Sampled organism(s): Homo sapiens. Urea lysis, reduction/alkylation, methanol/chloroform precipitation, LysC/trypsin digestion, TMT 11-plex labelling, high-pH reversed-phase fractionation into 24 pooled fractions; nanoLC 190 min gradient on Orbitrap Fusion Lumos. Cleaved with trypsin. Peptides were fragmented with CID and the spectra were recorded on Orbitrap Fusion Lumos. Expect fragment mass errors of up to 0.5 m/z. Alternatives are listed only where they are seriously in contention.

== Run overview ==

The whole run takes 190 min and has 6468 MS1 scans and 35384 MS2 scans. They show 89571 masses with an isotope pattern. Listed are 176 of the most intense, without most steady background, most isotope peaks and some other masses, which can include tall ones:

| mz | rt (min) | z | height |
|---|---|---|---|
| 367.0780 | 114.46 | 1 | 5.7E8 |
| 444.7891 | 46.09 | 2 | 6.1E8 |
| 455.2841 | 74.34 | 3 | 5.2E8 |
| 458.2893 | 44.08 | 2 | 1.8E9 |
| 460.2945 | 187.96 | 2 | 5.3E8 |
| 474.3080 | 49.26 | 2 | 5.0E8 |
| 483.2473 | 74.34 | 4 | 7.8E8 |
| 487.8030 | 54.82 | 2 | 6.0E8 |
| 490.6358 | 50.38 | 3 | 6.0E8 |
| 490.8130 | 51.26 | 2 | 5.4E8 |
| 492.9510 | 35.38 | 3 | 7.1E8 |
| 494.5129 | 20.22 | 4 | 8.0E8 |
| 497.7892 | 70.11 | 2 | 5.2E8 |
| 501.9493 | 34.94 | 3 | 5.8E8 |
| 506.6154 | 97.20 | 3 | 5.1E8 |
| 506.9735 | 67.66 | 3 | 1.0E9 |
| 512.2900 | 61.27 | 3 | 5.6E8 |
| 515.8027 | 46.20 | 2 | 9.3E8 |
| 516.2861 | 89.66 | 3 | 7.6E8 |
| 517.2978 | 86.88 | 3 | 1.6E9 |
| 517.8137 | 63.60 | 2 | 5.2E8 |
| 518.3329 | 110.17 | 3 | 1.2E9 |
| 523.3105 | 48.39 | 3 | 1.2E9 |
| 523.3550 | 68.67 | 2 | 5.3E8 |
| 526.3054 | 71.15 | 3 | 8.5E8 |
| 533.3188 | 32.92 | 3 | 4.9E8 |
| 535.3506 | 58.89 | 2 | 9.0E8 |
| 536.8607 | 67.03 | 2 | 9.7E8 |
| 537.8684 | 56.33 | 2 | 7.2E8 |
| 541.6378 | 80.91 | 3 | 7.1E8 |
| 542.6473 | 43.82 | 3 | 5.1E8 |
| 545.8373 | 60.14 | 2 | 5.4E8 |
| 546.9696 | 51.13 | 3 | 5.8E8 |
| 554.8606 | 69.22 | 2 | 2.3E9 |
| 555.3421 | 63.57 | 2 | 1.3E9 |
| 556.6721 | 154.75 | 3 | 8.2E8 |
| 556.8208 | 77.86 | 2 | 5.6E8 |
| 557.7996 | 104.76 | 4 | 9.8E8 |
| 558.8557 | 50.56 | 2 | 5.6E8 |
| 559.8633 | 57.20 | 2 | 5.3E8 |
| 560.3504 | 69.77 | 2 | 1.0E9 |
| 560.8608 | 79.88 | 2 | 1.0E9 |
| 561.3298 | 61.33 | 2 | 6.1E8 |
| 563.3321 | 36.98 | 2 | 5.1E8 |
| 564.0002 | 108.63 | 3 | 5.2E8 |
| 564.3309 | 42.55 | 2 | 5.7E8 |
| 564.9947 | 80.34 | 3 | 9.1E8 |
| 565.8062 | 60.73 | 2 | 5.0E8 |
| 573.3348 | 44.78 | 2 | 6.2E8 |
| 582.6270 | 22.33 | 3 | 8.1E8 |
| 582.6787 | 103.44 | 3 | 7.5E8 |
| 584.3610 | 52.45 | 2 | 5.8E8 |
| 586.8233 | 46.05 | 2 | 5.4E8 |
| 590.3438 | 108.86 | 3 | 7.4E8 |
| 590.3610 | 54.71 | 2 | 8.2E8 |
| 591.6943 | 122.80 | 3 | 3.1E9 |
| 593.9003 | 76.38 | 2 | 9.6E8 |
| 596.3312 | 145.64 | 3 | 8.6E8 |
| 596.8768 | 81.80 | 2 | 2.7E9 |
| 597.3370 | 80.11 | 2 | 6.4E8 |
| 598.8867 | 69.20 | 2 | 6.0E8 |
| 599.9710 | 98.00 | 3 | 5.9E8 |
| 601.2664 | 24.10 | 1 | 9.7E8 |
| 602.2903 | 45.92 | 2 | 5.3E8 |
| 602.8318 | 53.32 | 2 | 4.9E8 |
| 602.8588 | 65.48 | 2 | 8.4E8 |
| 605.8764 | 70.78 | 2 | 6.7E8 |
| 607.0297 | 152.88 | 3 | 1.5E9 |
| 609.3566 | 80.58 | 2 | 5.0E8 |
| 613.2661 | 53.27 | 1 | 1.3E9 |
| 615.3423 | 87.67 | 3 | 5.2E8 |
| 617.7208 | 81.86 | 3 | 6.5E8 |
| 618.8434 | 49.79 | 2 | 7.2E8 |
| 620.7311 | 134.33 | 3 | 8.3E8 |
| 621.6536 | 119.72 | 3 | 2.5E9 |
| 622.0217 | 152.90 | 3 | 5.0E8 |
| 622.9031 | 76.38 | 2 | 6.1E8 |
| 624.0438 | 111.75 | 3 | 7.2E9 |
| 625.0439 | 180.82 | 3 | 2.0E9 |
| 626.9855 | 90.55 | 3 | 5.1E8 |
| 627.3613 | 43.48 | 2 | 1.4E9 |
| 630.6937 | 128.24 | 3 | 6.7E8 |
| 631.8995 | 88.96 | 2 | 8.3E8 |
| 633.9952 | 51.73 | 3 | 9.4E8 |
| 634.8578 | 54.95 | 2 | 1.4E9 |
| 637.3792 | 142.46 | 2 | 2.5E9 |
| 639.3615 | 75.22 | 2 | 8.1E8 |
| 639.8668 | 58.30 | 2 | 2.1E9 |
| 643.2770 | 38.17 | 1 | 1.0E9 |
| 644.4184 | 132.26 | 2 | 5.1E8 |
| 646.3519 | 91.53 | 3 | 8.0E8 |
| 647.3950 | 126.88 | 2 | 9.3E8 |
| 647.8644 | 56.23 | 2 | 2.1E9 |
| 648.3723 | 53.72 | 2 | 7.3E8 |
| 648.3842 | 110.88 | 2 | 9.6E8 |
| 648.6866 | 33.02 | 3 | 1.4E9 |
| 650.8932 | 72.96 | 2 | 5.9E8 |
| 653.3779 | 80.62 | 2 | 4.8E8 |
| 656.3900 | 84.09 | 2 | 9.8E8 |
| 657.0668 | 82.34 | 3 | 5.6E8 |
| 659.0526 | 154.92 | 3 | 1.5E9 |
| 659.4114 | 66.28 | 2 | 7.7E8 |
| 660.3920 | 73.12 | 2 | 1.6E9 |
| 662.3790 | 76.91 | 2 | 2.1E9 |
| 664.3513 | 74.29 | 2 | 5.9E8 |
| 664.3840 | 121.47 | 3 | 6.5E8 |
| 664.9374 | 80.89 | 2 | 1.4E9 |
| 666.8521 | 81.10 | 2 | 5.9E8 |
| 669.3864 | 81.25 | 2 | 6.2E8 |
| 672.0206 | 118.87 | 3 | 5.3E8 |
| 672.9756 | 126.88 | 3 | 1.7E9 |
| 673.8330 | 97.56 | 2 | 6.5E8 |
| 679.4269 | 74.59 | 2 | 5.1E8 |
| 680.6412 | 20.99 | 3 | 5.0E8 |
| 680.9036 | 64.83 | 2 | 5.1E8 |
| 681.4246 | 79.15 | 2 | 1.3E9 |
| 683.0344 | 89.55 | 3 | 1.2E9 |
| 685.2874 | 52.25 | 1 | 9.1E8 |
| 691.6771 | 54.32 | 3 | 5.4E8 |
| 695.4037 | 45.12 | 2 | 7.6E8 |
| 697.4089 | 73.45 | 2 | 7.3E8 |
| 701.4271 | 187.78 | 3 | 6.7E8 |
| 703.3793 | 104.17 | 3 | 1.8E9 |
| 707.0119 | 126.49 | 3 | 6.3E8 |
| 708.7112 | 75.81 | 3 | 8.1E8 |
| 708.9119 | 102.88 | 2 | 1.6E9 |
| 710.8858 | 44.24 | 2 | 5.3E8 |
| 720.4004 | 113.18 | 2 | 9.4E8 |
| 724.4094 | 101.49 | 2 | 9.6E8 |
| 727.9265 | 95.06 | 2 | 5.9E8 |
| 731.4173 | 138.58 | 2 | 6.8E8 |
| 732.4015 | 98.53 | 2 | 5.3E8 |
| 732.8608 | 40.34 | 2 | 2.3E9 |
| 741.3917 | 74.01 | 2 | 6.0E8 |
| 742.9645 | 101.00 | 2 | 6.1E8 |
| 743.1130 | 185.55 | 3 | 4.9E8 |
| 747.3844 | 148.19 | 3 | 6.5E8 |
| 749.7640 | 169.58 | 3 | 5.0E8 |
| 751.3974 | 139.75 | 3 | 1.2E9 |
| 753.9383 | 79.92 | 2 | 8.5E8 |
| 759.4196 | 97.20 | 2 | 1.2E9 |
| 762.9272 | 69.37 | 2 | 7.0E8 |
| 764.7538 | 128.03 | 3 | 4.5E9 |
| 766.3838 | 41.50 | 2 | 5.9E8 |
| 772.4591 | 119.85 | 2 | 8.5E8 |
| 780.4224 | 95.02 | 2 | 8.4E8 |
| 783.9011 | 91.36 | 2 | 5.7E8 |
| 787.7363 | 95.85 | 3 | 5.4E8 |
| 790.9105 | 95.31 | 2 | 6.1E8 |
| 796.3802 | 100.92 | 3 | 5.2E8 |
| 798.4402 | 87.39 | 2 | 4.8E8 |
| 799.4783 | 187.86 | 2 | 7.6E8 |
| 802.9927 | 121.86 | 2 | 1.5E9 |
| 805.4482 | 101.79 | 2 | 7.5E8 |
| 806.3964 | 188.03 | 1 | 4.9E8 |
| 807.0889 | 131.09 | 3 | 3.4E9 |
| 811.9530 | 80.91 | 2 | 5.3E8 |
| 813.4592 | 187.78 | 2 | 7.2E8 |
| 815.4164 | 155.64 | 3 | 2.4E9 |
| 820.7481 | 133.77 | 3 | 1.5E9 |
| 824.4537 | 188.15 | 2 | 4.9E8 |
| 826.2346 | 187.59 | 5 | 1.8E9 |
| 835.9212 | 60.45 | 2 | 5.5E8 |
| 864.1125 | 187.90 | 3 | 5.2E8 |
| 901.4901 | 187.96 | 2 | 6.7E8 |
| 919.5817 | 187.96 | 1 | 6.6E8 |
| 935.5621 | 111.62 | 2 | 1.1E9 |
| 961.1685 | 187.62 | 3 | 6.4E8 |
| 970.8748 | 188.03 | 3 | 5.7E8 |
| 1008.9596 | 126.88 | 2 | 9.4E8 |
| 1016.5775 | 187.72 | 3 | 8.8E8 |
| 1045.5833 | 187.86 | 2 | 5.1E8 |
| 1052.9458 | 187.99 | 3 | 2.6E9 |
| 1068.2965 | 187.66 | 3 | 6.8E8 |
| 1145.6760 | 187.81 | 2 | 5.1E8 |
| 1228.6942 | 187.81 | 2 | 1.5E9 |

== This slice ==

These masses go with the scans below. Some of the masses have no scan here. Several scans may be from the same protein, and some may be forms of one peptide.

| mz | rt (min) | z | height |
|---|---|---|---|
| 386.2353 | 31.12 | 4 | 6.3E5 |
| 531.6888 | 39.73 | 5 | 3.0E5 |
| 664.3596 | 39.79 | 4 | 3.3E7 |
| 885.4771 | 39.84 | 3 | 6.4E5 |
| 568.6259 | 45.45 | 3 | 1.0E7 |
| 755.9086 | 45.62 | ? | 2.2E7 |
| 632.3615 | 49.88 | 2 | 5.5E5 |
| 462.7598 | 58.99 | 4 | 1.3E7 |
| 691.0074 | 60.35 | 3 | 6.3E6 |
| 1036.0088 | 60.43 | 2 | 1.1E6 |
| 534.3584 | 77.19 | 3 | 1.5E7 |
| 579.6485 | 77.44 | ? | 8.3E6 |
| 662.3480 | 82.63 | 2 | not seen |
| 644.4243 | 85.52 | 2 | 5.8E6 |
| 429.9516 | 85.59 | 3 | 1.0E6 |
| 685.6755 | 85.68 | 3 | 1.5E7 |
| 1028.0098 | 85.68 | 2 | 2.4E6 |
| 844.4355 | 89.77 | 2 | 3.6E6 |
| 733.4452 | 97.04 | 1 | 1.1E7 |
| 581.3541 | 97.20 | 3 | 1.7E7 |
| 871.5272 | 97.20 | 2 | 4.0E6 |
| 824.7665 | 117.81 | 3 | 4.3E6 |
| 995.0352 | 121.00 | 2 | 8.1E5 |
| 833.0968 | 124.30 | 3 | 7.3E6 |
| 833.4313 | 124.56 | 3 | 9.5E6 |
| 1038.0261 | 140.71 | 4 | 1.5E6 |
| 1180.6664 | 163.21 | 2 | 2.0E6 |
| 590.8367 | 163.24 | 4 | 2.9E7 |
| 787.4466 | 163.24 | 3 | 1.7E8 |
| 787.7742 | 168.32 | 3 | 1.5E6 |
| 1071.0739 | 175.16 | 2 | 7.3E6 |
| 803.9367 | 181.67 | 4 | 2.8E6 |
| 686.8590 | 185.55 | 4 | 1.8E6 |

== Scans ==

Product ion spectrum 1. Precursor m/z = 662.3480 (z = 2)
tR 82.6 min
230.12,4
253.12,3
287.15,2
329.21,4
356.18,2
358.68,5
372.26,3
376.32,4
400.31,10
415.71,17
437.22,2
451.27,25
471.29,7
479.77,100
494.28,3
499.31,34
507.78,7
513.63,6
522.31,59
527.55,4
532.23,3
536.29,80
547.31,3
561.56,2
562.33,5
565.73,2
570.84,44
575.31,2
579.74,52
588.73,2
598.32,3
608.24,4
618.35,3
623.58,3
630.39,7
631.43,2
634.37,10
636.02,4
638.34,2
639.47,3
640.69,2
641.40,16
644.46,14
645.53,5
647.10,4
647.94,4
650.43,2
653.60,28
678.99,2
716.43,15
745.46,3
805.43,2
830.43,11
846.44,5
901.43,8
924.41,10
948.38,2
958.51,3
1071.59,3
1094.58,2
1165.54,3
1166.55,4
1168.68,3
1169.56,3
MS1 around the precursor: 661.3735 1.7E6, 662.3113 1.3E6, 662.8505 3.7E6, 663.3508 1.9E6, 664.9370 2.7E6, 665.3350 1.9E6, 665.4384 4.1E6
Putative IDs:
- (tmt)-YSVHNAGISF | 0.99
Interpreted peaks: y2 +SF = 253.12 | y5 +AGI = 494.28 | y6 +N = 608.24 | y7 +H = 745.46 | b4 = 716.43 | b5 +N = 830.43 | b5++ = 415.71 | b6 +A = 901.43 | b6++ = 451.27 | b7 +G = 958.51 | b7++ = 479.77 | b8 +I = 1071.59 | b8++ = 536.29 | b9++ +S = 579.74 | b9-H2O++ = 570.84 | precursor-H2O++ = 653.60

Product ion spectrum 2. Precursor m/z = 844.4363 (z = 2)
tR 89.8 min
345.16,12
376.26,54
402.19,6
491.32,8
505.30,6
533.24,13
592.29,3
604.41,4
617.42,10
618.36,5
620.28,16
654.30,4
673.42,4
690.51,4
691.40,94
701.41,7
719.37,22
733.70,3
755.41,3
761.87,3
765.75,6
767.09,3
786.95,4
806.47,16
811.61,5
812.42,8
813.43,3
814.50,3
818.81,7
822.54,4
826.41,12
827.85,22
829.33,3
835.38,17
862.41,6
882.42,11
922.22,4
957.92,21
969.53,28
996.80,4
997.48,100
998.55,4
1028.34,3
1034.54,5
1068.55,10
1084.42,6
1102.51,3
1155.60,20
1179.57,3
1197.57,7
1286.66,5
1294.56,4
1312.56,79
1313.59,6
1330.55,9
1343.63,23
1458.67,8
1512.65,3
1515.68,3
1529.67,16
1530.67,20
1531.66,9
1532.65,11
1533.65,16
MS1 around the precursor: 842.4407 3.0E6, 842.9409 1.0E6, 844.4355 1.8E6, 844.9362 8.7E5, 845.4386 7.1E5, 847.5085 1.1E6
Putative IDs:
- (tmt)-DGMSVYDSLDK(tmt) | 0.99
Interpreted peaks: y1 +K(tmt) = 376.26 | y2 +D = 491.32 | y3 +L = 604.41 | y4 +S = 691.40 | y5 +D = 806.47 | y6 +Y = 969.53 | y7 +V = 1068.55 | y8 +S = 1155.60 | y9 +M = 1286.66 | y10 +G = 1343.63 | b1 +(tmt)-D = 345.16 | b2 +G = 402.19 | b3 +M = 533.24 | b4 +S = 620.28 | b5 +V = 719.37 | b6 +Y = 882.42 | b7 +D = 997.48 | b8 +S = 1084.42 | b9 +L = 1197.57 | b10 +D = 1312.56 | y4-H2O = 673.42 | b5-H2O = 701.41 | b9-H2O = 1179.57 | b10-H2O = 1294.56 | a3 = 505.30 | a4 = 592.29 | precursor-H2O++ = 835.38 | b7 isotope = 998.55 | b10 isotope = 1313.59

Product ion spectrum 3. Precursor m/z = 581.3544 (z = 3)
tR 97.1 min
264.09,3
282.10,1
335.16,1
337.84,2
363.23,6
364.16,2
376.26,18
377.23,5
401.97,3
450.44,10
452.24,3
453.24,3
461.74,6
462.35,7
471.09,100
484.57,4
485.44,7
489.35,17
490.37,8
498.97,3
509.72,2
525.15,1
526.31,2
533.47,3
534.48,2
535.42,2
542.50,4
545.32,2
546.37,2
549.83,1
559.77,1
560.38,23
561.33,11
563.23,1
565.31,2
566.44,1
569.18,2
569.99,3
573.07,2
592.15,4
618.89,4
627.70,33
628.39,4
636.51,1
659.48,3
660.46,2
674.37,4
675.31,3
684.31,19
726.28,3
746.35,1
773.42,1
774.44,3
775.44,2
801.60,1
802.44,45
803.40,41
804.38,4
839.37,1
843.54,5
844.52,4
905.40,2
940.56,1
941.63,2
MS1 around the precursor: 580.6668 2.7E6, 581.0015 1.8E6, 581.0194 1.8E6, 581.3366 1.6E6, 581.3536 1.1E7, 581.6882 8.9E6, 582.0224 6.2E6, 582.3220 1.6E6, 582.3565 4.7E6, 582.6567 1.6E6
Putative IDs:
- (tmt)-TTLEQPPSVALK(tmt) | 0.99
Interpreted peaks: y1 +K(tmt) = 376.26 | y2 +L = 489.35 | y3 +A = 560.38 | y4 +V = 659.48 | y6 +PS = 843.54 | y7 +P = 940.56 | y7++ = 471.09 | b4 = 674.37 | b5 +Q = 802.44 | b6++ +P = 450.44 | b10++ = 627.70 | b11++ +L = 684.31 | y1 isotope = 377.23 | y3 isotope = 561.33

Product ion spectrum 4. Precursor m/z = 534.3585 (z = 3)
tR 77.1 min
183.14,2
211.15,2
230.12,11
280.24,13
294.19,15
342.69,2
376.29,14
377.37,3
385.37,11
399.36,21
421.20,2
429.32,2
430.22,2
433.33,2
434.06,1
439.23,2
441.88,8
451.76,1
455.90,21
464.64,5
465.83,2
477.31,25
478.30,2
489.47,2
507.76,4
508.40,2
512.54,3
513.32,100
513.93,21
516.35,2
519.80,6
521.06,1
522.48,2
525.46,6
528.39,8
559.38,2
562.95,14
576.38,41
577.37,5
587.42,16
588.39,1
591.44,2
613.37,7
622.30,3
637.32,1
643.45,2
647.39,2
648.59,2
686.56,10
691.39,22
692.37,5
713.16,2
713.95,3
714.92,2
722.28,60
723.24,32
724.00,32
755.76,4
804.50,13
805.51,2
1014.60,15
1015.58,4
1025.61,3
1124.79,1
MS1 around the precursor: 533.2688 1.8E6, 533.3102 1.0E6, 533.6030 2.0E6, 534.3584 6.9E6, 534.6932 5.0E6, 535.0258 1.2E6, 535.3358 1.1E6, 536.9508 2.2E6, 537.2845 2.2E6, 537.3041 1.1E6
Putative IDs:
- (tmt)-K(tmt)PILDVTK(tmt) | 0.99
Interpreted peaks: y1 +K(tmt) = 376.29 | y2 +T = 477.31 | y3 +V = 576.38 | y4 +D = 691.39 | y5 +L = 804.50 | y7 +PI = 1014.60 | y7++ = 507.76 | b1 +(tmt)-K(tmt) = 587.42 | b1++ = 294.19 | b2++ +P = 342.69 | b3++ +I = 399.36 | b4++ +L = 455.90 | b5 +D = 1025.61 | b5++ = 513.32 | b6 +V = 1124.79 | b6++ = 562.95 | b7++ +T = 613.37 | precursor-H2O+++ = 528.39 | y1 isotope = 377.37 | y2 isotope = 478.30 | y3 isotope = 577.37 | b1 isotope = 588.39 | y4 isotope = 692.37 | y5 isotope = 805.51 | y7 isotope = 1015.58

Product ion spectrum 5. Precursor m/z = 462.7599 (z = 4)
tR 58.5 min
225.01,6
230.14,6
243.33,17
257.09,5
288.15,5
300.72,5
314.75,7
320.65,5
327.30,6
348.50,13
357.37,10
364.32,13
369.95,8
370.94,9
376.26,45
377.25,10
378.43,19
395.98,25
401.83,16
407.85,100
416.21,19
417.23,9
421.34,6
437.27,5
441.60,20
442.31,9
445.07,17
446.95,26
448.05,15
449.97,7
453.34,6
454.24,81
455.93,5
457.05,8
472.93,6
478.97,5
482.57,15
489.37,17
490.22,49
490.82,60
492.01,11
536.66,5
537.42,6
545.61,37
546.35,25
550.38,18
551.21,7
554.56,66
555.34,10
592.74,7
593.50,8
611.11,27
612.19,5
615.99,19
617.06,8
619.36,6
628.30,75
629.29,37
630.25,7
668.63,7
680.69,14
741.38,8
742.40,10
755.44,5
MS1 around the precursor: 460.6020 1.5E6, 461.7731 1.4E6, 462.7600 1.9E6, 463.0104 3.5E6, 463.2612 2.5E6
Putative IDs:
- (tmt)-WPDLQSHHELK(tmt) | 0.99
Interpreted peaks: y1 +K(tmt) = 376.26 | y2 +L = 489.37 | y4 +HE = 755.44 | y4++ = 378.43 | y5++ +H = 446.95 | y6++ +S = 490.22 | y7++ +Q = 554.56 | y8++ +L = 611.11 | y8+++ = 407.85 | b1 +(tmt)-W = 416.21 | b3 +PD = 628.30 | b4 +L = 741.38 | b8++ = 615.99 | b9++ +E = 680.69 | b9+++ = 454.24 | y1 isotope = 377.25 | b3 isotope = 629.29

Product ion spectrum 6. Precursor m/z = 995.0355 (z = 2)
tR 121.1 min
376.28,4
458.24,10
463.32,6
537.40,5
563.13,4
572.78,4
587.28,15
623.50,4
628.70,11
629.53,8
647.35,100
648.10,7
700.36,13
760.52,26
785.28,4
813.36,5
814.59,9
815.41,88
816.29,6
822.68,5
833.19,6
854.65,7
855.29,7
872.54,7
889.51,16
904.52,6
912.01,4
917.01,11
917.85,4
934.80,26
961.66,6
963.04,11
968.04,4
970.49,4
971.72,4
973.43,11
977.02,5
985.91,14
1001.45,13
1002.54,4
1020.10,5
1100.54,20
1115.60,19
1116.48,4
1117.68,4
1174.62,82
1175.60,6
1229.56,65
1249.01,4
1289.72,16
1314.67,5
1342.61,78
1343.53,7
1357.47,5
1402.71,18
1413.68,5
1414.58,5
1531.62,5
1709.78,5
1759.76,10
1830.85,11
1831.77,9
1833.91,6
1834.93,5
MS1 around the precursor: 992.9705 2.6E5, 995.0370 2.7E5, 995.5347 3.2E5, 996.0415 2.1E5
Putative IDs: unassigned

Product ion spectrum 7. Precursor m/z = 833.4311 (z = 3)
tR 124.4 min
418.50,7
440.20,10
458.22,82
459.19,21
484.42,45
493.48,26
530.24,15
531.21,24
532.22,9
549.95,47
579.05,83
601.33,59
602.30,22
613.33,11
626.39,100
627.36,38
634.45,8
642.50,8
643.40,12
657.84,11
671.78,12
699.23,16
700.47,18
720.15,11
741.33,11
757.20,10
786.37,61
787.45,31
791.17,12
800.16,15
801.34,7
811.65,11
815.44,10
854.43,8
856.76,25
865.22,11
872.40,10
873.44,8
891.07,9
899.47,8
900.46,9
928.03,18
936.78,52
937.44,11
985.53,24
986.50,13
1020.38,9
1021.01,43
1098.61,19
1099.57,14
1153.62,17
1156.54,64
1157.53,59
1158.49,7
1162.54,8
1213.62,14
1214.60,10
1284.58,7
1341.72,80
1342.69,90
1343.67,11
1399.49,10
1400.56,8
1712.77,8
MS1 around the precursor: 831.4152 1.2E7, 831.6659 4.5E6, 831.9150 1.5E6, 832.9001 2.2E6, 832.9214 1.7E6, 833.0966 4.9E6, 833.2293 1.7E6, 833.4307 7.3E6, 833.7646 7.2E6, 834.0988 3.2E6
Putative IDs:
- (tmt)-AAASAPSSLLDQPC(cam)LC(cam)PAPSVR selected as M+1 | 0.95
Interpreted peaks: y4 = 458.22 | y6 +PA = 626.39 | y7 +C(cam) = 786.37 | y8 +L = 899.47 | y10 +PC(cam) = 1156.54 | y10++ = 579.05 | y11 +Q = 1284.58 | y12 +D = 1399.49 | y12++ = 700.47 | y13++ +L = 757.20 | y15 +SL = 1712.77 | y16++ +S = 900.46 | b5 = 601.33 | b8 +PSS = 872.40 | b9 +L = 985.53 | b9++ = 493.48 | b10 +L = 1098.61 | b10++ = 549.95 | b11 +D = 1213.62 | b12 +Q = 1341.72 | b12++ = 671.78 | b13++ +P = 720.15 | b14++ +C(cam) = 800.16 | b16++ +LC(cam) = 936.78 | b18++ +PA = 1021.01 | b21++ +PSV = 1162.54 | y4-H2O = 440.20 | b8-H2O = 854.43 | b14-H2O++ = 791.17 | b4 or y9++ = 530.24 | b15++ or y15++ = 856.76 | y4 isotope = 459.19 | b5 isotope = 602.30 | y6 isotope = 627.36 | y7 isotope = 787.45 | b9 isotope = 986.50 | b10 isotope = 1099.57 | y10 isotope = 1157.53 | b11 isotope = 1214.60 | y12 isotope = 1400.56

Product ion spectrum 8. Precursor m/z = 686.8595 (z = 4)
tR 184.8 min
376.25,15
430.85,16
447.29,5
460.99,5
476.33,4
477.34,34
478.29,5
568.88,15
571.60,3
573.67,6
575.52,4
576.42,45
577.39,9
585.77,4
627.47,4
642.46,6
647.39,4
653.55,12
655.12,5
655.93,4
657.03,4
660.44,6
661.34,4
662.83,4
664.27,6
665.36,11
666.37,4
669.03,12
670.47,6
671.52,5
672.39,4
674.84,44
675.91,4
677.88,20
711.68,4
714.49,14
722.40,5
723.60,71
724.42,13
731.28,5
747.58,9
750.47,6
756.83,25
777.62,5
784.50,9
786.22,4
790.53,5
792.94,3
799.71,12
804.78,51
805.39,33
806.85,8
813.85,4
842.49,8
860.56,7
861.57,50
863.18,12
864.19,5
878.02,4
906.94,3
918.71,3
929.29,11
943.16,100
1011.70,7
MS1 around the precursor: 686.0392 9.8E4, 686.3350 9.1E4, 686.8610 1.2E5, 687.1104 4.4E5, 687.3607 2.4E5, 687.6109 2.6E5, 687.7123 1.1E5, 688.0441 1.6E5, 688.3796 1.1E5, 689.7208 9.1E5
Putative IDs:
- (tmt)-VEQC(cam)RDEYLADLYHFVTK(tmt) | 0.99
Interpreted peaks: y1 +K(tmt) = 376.25 | y2 +T = 477.34 | y3 +V = 576.42 | y4 +F = 723.60 | y5 +H = 860.56 | y5++ = 430.85 | y7++ +LY = 568.88 | b10++ = 747.58 | b11++ +D = 804.78 | b12++ +L = 861.57 | b13++ +Y = 943.16 | b14+++ +H = 674.84 | b16+++ +FV = 756.83 | y5-H2O = 842.49 | y2 isotope = 478.29 | y3 isotope = 577.39 | y4 isotope = 724.42

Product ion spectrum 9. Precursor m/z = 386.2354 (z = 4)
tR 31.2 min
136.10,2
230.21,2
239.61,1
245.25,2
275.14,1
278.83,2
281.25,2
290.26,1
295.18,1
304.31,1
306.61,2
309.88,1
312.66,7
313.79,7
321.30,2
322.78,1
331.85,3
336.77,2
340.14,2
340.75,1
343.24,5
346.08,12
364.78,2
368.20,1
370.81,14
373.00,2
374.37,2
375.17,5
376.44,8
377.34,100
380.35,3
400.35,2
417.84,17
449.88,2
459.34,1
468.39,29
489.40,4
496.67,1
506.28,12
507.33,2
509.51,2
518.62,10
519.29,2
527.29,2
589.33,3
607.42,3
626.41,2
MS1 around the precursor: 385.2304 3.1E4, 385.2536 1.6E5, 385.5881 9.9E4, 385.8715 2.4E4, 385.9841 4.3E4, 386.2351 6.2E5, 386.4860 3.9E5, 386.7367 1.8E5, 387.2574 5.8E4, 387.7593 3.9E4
Putative IDs:
- (tmt)-LYTTAHHLK(tmt) | 0.99
Interpreted peaks: y1 +K(tmt) = 376.44 | y2 +L = 489.40 | y3++ +H = 313.79 | y5++ +AH = 417.84 | y6++ +T = 468.39 | b1 +(tmt)-L = 343.24 | b2 +Y = 506.28 | b3 +T = 607.42 | b7++ = 527.29 | b3-H2O = 589.33 | b7-H2O++ or y7++ = 518.62 | imm Y = 136.10 | b2 isotope = 507.33

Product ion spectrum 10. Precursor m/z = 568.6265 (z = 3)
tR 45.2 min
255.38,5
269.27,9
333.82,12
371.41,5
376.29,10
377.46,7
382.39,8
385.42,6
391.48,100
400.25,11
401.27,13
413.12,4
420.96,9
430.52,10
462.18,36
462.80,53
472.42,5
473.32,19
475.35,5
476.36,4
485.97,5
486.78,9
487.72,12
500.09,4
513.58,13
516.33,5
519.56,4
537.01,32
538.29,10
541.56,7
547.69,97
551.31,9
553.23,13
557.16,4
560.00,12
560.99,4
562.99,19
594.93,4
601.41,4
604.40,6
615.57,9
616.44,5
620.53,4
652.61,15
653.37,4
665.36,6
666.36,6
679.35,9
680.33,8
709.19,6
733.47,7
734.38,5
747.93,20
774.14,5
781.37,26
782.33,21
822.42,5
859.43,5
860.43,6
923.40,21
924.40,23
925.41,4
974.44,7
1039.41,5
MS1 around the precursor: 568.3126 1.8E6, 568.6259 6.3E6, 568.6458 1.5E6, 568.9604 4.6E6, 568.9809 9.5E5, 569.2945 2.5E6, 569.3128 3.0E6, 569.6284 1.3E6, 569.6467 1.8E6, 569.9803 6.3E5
Putative IDs:
- (tmt)-VAHEDPM(ox)YDIIR | 0.99
Interpreted peaks: y3 +IIR = 401.27 | y4 +D = 516.33 | y5 +Y = 679.35 | y7 +PM(ox) = 923.40 | y7++ = 462.18 | b2 +(tmt)-VA = 400.25 | b3++ +H = 269.27 | b4 +E = 666.36 | b4++ = 333.82 | b5 +D = 781.37 | b5++ = 391.48 | b7++ +PM(ox) = 513.58 | b8++ +Y = 594.93 | b6-H2O = 860.43 | b9++ or y10++ = 652.61 | precursor-H2O+++ = 562.99

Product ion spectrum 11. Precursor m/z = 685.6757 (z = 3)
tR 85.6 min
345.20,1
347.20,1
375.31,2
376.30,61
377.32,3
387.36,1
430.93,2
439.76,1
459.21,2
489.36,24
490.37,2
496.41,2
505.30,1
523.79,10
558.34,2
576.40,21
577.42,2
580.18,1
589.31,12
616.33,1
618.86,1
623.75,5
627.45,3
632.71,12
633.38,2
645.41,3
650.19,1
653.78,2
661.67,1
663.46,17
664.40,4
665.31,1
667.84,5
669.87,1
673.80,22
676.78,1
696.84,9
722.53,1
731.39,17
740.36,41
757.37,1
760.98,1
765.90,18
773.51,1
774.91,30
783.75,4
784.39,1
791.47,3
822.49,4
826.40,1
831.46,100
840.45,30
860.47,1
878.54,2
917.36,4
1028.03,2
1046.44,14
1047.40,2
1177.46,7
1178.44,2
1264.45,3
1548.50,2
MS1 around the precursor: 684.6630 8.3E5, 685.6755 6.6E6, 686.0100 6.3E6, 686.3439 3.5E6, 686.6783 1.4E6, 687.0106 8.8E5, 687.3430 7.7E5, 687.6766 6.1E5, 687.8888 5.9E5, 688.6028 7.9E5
Putative IDs:
- (tmt)-DPSSDWEMSQSSIK(tmt) | 0.99
Interpreted peaks: y1 +K(tmt) = 376.30 | y2 +I = 489.36 | y3 +S = 576.40 | y4 +S = 663.46 | y5 +Q = 791.47 | y6 +S = 878.54 | b1 +(tmt)-D = 345.20 | b4 +PSS = 616.33 | b5 +D = 731.39 | b6 +W = 917.36 | b6++ = 459.21 | b7 +E = 1046.44 | b7++ = 523.79 | b8 +M = 1177.46 | b8++ = 589.31 | b9 +S = 1264.45 | b9++ = 632.71 | b10++ +Q = 696.84 | b11++ +S = 740.36 | b12++ +S = 783.75 | b13++ +I = 840.45 | y4-H2O = 645.41 | y9-H2O++ = 653.78 | b9-H2O++ = 623.75 | b12-H2O++ = 774.91 | b13-H2O++ = 831.46 | y1 isotope = 377.32 | y2 isotope = 490.37 | y3 isotope = 577.42 | y4 isotope = 664.40 | b7 isotope = 1047.40 | b8 isotope = 1178.44

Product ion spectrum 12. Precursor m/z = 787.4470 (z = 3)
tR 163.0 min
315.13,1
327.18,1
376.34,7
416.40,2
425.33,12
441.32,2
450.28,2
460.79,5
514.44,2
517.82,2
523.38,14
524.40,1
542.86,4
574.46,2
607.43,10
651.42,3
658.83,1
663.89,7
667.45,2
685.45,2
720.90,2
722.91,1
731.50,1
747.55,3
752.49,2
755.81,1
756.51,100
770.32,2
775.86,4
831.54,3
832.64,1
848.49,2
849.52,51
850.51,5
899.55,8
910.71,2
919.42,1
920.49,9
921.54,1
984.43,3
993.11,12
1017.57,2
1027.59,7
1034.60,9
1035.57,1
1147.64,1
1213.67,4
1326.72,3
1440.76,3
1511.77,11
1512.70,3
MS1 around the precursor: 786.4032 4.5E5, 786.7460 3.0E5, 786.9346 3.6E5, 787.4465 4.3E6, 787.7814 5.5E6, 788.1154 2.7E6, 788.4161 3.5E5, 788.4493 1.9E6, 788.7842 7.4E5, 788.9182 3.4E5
Putative IDs:
- (tmt)-VQLDTIQGELNAPTQFK(tmt) | 0.99
Interpreted peaks: y1 +K(tmt) = 376.34 | y2 +F = 523.38 | y3 +Q = 651.42 | y4 +T = 752.49 | y5 +P = 849.52 | y5++ = 425.33 | y6 +A = 920.49 | y6++ = 460.79 | y7 +N = 1034.60 | y7++ = 517.82 | y8 +L = 1147.64 | b4 = 685.45 | b6 +TI = 899.55 | b6++ = 450.28 | b7 +Q = 1027.59 | b8++ +G = 542.86 | b9 +E = 1213.67 | b9++ = 607.43 | b10 +L = 1326.72 | b10++ = 663.89 | b11 +N = 1440.76 | b11++ = 720.90 | b12 +A = 1511.77 | b12++ = 756.51 | b16++ = 993.11 | y5-H2O = 831.54 | b12-H2O++ = 747.55 | y2 isotope = 524.40 | y5-H2O isotope = 832.64 | y5 isotope = 850.51 | y6 isotope = 921.54 | y7 isotope = 1035.57 | b12 isotope = 1512.70

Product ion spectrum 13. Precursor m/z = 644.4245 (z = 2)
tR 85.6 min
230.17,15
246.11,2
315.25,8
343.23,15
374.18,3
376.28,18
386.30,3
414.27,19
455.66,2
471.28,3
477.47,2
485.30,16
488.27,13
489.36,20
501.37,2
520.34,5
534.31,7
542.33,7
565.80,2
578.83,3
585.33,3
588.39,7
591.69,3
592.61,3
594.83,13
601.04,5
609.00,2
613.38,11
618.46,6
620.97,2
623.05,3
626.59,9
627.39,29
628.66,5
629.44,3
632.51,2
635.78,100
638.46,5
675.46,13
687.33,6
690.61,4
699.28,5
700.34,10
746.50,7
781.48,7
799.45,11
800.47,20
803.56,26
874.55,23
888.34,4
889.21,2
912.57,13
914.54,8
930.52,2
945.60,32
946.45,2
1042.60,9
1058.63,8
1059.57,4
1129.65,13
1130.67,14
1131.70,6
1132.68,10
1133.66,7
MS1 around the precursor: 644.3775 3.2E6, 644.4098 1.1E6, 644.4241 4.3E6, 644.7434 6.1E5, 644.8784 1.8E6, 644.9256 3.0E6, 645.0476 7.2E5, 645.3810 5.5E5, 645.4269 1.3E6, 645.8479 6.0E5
Putative IDs:
- (tmt)-LAAGASVLK(tmt) | 0.99
Interpreted peaks: y1 +K(tmt) = 376.28 | y2 +L = 489.36 | y3 +V = 588.39 | y4 +S = 675.46 | y5 +A = 746.50 | y6 +G = 803.56 | y7 +A = 874.55 | y8 +A = 945.60 | b1 +(tmt)-L = 343.23 | b2 +A = 414.27 | b3 +A = 485.30 | b4 +G = 542.33 | b5 +A = 613.38 | b6 +S = 700.34 | b7 +V = 799.45 | b8 +L = 912.57 | y2-H2O = 471.28 | b7-H2O = 781.48 | a1 = 315.25 | a2 = 386.30 | precursor-H2O++ = 635.78 | y8 isotope = 946.45

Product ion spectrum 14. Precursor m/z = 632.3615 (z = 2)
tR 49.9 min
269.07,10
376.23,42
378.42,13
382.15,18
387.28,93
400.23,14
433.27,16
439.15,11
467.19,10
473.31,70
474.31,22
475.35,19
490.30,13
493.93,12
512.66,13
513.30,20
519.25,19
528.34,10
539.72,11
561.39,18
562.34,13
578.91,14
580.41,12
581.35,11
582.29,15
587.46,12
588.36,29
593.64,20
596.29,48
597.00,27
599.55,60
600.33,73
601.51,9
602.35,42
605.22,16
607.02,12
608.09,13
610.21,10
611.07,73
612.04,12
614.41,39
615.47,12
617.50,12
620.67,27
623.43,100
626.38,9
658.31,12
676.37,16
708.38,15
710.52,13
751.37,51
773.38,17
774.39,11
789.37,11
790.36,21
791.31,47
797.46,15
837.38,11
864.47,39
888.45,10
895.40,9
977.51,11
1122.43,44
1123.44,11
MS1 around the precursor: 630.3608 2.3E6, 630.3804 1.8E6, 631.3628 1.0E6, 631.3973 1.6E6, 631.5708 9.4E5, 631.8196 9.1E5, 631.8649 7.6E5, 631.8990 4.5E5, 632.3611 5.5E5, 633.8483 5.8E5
Putative IDs:
- NATIIYDPK(tmt) | 0.99
Interpreted peaks: y1 +K(tmt) = 376.23 | y2 +P = 473.31 | y3 +D = 588.36 | y4 +Y = 751.37 | y5 +I = 864.47 | y6 +I = 977.51 | b4 = 400.23 | b5 +I = 513.30 | b6 +Y = 676.37 | b7 +D = 791.31 | b8 +P = 888.45 | b3-H2O = 269.07 | b4-H2O = 382.15 | b6-H2O = 658.31 | b7-H2O = 773.38 | precursor-H2O++ = 623.43 | y2 isotope = 474.31

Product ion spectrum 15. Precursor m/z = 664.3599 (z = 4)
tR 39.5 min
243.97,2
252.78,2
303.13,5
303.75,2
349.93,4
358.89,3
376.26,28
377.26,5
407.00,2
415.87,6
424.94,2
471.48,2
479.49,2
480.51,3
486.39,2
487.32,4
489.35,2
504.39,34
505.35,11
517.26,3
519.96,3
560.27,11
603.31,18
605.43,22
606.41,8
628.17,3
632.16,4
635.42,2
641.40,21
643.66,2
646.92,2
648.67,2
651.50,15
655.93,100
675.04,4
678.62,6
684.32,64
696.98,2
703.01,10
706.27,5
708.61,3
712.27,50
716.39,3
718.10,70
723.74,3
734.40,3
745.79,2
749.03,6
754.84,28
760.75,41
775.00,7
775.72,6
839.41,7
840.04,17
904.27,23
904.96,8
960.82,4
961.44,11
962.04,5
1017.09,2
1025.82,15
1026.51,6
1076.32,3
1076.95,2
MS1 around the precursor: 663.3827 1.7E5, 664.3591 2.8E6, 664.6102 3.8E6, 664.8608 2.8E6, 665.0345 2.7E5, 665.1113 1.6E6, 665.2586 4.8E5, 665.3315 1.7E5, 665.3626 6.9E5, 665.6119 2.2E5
Putative IDs:
- (tmt)-SEHLSVRPQTALEENETQK(tmt) | 0.99
Interpreted peaks: y1 +K(tmt) = 376.26 | y2 +Q = 504.39 | y3 +T = 605.43 | y4 +E = 734.40 | y5++ +N = 424.94 | b7++ = 519.96 | b12++ = 775.00 | b13++ +E = 839.41 | b13+++ = 560.27 | b14++ +E = 904.27 | b14+++ = 603.31 | b15++ +N = 961.44 | b15+++ = 641.40 | b16++ +E = 1025.82 | b16+++ = 684.32 | b17++ +T = 1076.32 | y2-NH3 = 487.32 | y4-H2O = 716.39 | b17+++ or b11++ = 718.10 | y11++ or b18+++ = 760.75 | y1 isotope = 377.26 | y2 isotope = 505.35 | y3 isotope = 606.41

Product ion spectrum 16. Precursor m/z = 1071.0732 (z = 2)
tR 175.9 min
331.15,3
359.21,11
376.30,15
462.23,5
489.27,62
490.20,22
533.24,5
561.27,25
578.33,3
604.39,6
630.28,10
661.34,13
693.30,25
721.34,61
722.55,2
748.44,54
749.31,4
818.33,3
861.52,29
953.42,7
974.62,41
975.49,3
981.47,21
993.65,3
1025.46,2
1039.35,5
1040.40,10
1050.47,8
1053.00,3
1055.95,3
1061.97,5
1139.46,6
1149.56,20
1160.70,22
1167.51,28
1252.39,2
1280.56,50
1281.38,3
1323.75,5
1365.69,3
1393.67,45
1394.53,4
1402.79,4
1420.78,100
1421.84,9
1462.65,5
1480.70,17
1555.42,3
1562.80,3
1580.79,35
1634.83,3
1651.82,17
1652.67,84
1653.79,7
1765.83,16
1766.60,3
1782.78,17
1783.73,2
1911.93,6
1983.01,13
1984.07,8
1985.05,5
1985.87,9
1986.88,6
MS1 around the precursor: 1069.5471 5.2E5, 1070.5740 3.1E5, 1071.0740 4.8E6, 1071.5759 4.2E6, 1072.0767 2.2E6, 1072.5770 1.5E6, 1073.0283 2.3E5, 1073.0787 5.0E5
Putative IDs:
- (tmt)-EMAC(cam)PYSVLISGDIK(tmt) | 0.99
Interpreted peaks: y1 +K(tmt) = 376.30 | y2 +I = 489.27 | y3 +D = 604.39 | y4 +G = 661.34 | y5 +S = 748.44 | y6 +I = 861.52 | y7 +L = 974.62 | y9 +SV = 1160.70 | y10 +Y = 1323.75 | y11 +P = 1420.78 | y12 +C(cam) = 1580.79 | y13 +A = 1651.82 | y14 +M = 1782.78 | b1 +(tmt)-E = 359.21 | b2 +M = 490.20 | b3 +A = 561.27 | b4 +C(cam) = 721.34 | b5 +P = 818.33 | b6 +Y = 981.47 | b8 +SV = 1167.51 | b9 +L = 1280.56 | b10 +I = 1393.67 | b11 +S = 1480.70 | b13 +GD = 1652.67 | b14 +I = 1765.83 | y11-H2O = 1402.79 | y12-H2O = 1562.80 | b7-H2O = 1050.47 | b8-H2O = 1149.56 | b11-H2O = 1462.65 | a1 = 331.15 | a2 = 462.23 | a3 = 533.24 | a4 = 693.30 | a6 = 953.42 | a7 = 1040.40 | a8 = 1139.46 | a10 = 1365.69 | precursor-H2O++ = 1061.97 | y5 isotope = 749.31 | y7 isotope = 975.49 | b9 isotope = 1281.38 | b10 isotope = 1394.53 | y11 isotope = 1421.84 | b13 isotope = 1653.79 | y14 isotope = 1783.73

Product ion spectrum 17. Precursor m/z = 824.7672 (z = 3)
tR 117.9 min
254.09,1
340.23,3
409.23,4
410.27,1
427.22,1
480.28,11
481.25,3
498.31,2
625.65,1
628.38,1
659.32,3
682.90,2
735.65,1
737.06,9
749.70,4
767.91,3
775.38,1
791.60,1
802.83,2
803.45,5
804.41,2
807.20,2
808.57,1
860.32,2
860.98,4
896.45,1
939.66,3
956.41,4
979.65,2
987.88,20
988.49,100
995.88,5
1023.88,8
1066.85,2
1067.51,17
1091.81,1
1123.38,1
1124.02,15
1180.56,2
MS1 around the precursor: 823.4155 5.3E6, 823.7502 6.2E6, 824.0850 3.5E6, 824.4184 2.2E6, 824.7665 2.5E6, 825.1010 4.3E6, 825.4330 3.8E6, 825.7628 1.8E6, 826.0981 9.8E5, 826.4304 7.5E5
Putative IDs: none found

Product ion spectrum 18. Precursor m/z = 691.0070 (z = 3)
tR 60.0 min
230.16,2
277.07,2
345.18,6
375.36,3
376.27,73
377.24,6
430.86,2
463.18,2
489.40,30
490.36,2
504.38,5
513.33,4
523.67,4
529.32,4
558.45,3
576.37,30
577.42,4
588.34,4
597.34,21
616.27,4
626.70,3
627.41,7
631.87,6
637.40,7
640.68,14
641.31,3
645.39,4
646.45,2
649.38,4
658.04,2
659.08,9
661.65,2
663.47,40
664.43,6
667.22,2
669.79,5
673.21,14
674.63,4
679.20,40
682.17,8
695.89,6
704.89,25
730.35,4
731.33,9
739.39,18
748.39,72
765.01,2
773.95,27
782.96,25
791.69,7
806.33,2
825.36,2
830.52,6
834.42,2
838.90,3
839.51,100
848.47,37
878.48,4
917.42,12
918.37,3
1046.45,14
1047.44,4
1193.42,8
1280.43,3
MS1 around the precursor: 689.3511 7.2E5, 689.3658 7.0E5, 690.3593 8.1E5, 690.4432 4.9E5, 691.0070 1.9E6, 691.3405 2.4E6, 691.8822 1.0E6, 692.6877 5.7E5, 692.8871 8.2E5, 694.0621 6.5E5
Compared with scan 11, this peptide measures about 15.99 Da heavier. Recurring here: that scan's b6, b7, b7++, y1, y2, y3, y4 and y6. Shifted by that mass, divided by the ion's charge: that scan's b8 to 1193.42, b8++ to 597.34, b9 to 1280.43, b9++ to 640.68, b10++ to 704.89.
Putative IDs:
- (tmt)-DPSSDWEM(ox)SQSSIK(tmt) | 0.99
Interpreted peaks: y1 +K(tmt) = 376.27 | y2 +I = 489.40 | y3 +S = 576.37 | y4 +S = 663.47 | y6 +SQ = 878.48 | y7++ +M(ox) = 513.33 | b1 +(tmt)-D = 345.18 | b3 +PS = 529.32 | b4 +S = 616.27 | b5 +D = 731.33 | b6 +W = 917.42 | b7 +E = 1046.45 | b7++ = 523.67 | b8 +M(ox) = 1193.42 | b8++ = 597.34 | b9 +S = 1280.43 | b9++ = 640.68 | b10++ +Q = 704.89 | b11++ +S = 748.39 | b13++ +SI = 848.47 | y3-H2O = 558.45 | y4-H2O = 645.39 | b9-H2O++ = 631.87 | b10-H2O++ = 695.89 | b11-H2O++ = 739.39 | b12-H2O++ = 782.96 | b13-H2O++ = 839.51 | y1 isotope = 377.24 | y2 isotope = 490.36 | y3 isotope = 577.42 | y4-H2O isotope = 646.45 | y4 isotope = 664.43 | b6 isotope = 918.37 | b7 isotope = 1047.44

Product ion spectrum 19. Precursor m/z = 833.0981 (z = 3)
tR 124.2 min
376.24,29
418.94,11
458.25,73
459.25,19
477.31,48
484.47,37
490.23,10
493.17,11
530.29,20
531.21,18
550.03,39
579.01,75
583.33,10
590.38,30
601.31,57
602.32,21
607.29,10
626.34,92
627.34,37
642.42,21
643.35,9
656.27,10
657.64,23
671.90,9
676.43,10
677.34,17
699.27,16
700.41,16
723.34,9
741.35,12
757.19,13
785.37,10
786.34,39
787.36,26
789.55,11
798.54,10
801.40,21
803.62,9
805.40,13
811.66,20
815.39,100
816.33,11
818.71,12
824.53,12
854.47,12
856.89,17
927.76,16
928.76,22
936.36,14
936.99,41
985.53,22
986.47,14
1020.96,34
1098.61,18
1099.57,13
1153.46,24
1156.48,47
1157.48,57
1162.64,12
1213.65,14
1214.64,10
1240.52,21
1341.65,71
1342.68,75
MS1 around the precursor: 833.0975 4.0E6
Putative IDs:
- (tmt)-AAASAPSSLLDQPC(cam)LC(cam)PAPSVR | 0.90
Interpreted peaks: y4 = 458.25 | y6 +PA = 626.34 | y7 +C(cam) = 786.34 | y10 +PC(cam)L = 1156.48 | y10++ = 579.01 | b4 = 530.29 | b5 +A = 601.31 | b7 +PS = 785.37 | b9 +SL = 985.53 | b10 +L = 1098.61 | b11 +D = 1213.65 | b11++ = 607.29 | b12 +Q = 1341.65 | b16++ = 936.36 | b18++ +PA = 1020.96 | b5-H2O = 583.33 | b8-H2O = 854.47 | y15++ or b15++ = 856.89 | y4 isotope = 459.25 | b5 isotope = 602.32 | y6 isotope = 627.34 | y7 isotope = 787.36 | b9 isotope = 986.47 | b10 isotope = 1099.57 | b11 isotope = 1214.64

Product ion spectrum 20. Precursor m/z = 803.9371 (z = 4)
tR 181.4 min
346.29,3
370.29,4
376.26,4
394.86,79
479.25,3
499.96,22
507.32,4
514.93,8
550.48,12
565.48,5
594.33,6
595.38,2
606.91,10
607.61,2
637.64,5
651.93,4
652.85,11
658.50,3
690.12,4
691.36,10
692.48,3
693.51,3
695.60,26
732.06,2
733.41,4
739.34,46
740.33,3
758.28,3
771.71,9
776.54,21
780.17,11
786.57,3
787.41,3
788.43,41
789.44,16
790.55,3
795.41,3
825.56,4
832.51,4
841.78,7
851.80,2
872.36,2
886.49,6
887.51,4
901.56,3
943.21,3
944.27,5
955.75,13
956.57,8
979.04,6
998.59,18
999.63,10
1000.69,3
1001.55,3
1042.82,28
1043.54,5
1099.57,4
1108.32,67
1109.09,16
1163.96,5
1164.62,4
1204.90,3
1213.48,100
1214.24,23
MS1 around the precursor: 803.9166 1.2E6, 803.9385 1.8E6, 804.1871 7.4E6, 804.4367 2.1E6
Putative IDs:
- (tmt)-EQELEVAAINPNHPLAQMPLPPSMK(tmt) | 0.99
Interpreted peaks: y1 +K(tmt) = 376.26 | y2 +M = 507.32 | y3 +S = 594.33 | y4 +P = 691.36 | y5 +P = 788.43 | y5++ = 394.86 | y6 +L = 901.56 | y7 +P = 998.59 | y7++ = 499.96 | y15++ = 944.27 | b7++ = 514.93 | b8 +A = 1099.57 | b8++ = 550.48 | b9++ +I = 606.91 | b15++ = 943.21 | b17++ +AQ = 1042.82 | b18++ +M = 1108.32 | b20++ +PL = 1213.48 | y3 isotope = 595.38 | y4 isotope = 692.48 | y5 isotope = 789.44 | y7 isotope = 999.63

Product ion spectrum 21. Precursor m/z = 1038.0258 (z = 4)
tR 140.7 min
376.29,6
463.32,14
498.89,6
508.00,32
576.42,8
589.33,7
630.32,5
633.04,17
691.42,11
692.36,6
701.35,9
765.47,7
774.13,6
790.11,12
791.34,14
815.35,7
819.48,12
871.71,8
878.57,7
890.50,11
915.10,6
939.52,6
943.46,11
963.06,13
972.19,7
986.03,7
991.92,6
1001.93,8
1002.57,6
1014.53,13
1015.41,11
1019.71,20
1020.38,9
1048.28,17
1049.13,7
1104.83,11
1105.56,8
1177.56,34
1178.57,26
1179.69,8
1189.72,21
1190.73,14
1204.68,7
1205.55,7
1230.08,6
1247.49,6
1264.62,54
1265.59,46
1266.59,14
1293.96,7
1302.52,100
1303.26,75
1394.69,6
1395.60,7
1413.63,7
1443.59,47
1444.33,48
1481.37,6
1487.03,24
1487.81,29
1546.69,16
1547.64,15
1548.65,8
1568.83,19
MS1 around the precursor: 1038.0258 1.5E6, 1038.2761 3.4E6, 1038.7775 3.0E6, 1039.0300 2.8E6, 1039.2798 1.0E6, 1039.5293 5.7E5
Putative IDs:
- (tmt)-ASGAGGAGGQAYSPGQPQGLLGPQAYGQGFGGGQAQDLSK(tmt) | 0.99
Interpreted peaks: y1 +K(tmt) = 376.29 | y2 +S = 463.32 | y3 +L = 576.42 | y4 +D = 691.42 | y5 +Q = 819.48 | y6 +A = 890.50 | y14++ = 790.11 | y20++ = 1104.83 | y24++ = 1302.52 | y26++ +GQ = 1394.69 | y27++ +P = 1443.59 | y28++ +S = 1487.03 | b6 = 630.32 | b7 +A = 701.35 | b9 +GG = 815.35 | b10 +Q = 943.46 | b11 +A = 1014.53 | b11++ = 508.00 | b12 +Y = 1177.56 | b12++ = 589.33 | b13 +S = 1264.62 | b13++ = 633.04 | b16 +PGQ = 1546.69 | b23++ = 1105.56 | b25++ +QA = 1204.68 | y10 or y22++ = 1189.72 | y4 isotope = 692.36 | b12 isotope = 1178.57 | b13 isotope = 1265.59 | b16 isotope = 1547.64

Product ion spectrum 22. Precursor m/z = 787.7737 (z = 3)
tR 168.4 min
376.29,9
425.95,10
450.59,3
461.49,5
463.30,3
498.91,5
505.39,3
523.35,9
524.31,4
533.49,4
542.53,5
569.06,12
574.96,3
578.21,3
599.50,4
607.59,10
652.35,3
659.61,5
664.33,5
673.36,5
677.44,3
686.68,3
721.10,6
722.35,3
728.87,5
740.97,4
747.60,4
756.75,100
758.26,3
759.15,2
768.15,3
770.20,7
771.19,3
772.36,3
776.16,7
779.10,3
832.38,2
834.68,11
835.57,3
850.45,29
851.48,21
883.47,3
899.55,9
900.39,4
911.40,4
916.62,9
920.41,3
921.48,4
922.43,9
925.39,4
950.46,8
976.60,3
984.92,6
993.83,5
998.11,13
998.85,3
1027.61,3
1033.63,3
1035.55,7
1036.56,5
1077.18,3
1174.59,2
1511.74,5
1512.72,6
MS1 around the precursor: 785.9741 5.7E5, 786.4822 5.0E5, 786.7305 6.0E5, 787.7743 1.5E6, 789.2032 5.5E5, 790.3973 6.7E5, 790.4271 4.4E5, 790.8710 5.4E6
Relative to scan 12, the neutral mass is about 0.98 Da heavier. Recurring here: scan 12's b6, b7, b9++, b12, b12++, y1 and y2.
Putative IDs:
- (tmt)-VQLDTIQGELNAPTQ(deam)FK(tmt) | 0.98
Interpreted peaks: y1 +K(tmt) = 376.29 | y2 +F = 523.35 | y3 +Q(deam) = 652.35 | y5 +PT = 850.45 | y5++ = 425.95 | y6 +A = 921.48 | y7 +N = 1035.55 | y8++ +L = 574.96 | b6 = 899.55 | b7 +Q = 1027.61 | b9++ +GE = 607.59 | b12 +LNA = 1511.74 | b12++ = 756.75 | y2 isotope = 524.31 | b6 isotope = 900.39 | y7 isotope = 1036.56

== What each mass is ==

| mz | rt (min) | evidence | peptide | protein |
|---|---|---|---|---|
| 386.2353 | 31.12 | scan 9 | (tmt)-LYTTAHHLK(tmt) | ZNF143 (or a close relative) |
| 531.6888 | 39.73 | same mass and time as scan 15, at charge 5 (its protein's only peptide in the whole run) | (tmt)-SEHLSVRPQTALEENETQK(tmt) | MRPS23 (rests on one peptide) |
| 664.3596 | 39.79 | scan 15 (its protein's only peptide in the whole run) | (tmt)-SEHLSVRPQTALEENETQK(tmt) | MRPS23 (rests on one peptide) |
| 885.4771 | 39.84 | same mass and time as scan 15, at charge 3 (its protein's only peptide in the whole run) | (tmt)-SEHLSVRPQTALEENETQK(tmt) | MRPS23 (rests on one peptide) |
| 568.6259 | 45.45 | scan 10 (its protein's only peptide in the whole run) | (tmt)-VAHEDPM(ox)YDIIR | RP9 (rests on one peptide) |
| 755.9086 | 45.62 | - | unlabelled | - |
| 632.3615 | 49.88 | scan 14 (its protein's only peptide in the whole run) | NATIIYDPK(tmt) | ATP7A (rests on one peptide) |
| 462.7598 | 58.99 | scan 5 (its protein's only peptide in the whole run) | (tmt)-WPDLQSHHELK(tmt) | SMAD5 (or a close relative) (rests on one peptide) |
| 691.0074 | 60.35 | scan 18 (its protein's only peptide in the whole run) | (tmt)-DPSSDWEM(ox)SQSSIK(tmt) | CDC16 (rests on one peptide) |
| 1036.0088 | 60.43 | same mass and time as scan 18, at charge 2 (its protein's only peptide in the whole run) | (tmt)-DPSSDWEM(ox)SQSSIK(tmt) | CDC16 (rests on one peptide) |
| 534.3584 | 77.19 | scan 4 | (tmt)-K(tmt)PILDVTK(tmt) | LZTFL1 |
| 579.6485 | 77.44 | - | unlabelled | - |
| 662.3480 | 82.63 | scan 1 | (tmt)-YSVHNAGISF | MLH1 |
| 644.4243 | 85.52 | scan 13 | (tmt)-LAAGASVLK(tmt) | BARGIN (or a close relative) |
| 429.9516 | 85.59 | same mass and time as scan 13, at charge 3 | (tmt)-LAAGASVLK(tmt) | BARGIN (or a close relative) |
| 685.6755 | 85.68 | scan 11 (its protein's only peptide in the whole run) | (tmt)-DPSSDWEMSQSSIK(tmt) | CDC16 (rests on one peptide) |
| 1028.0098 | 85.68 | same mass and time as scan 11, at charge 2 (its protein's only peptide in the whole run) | (tmt)-DPSSDWEMSQSSIK(tmt) | CDC16 (rests on one peptide) |
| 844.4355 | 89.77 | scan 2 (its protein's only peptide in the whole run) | (tmt)-DGMSVYDSLDK(tmt) | ARAF (rests on one peptide) |
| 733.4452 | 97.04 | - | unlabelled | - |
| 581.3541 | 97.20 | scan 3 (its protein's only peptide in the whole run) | (tmt)-TTLEQPPSVALK(tmt) | NFATC1 (rests on one peptide) |
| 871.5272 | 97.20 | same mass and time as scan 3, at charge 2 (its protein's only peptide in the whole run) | (tmt)-TTLEQPPSVALK(tmt) | NFATC1 (rests on one peptide) |
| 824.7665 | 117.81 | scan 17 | unlabelled | - |
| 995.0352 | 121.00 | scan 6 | unlabelled | - |
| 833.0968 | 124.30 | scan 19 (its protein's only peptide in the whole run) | (tmt)-AAASAPSSLLDQPC(cam)LC(cam)PAPSVR | HDAC10 (rests on one peptide) |
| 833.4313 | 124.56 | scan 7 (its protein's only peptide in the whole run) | (tmt)-AAASAPSSLLDQPC(cam)LC(cam)PAPSVR selected as M+1 | HDAC10 (rests on one peptide) |
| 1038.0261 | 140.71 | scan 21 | (tmt)-ASGAGGAGGQAYSPGQPQGLLGPQAYGQGFGGGQAQDLSK(tmt) | PRR12 |
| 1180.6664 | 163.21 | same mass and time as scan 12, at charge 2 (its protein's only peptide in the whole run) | (tmt)-VQLDTIQGELNAPTQFK(tmt) | NUP54 (rests on one peptide) |
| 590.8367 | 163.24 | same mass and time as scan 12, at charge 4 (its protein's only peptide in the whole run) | (tmt)-VQLDTIQGELNAPTQFK(tmt) | NUP54 (rests on one peptide) |
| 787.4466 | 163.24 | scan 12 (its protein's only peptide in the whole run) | (tmt)-VQLDTIQGELNAPTQFK(tmt) | NUP54 (rests on one peptide) |
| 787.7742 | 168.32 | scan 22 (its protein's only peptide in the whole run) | (tmt)-VQLDTIQGELNAPTQ(deam)FK(tmt) | NUP54 (rests on one peptide) |
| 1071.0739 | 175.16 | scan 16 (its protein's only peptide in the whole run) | (tmt)-EMAC(cam)PYSVLISGDIK(tmt) | FAM98B (rests on one peptide) |
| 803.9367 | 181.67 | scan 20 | (tmt)-EQELEVAAINPNHPLAQMPLPPSMK(tmt) | RPTOR |
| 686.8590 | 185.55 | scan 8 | (tmt)-VEQC(cam)RDEYLADLYHFVTK(tmt) | BARGIN (or a close relative) |

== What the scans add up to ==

- Scans 8 and 13: 2 peptides of Bargin (BARGIN, Q6ZT62). These scans cover residues 210-227 and 321-329 of its 677 residues. Each could also come from a close relative.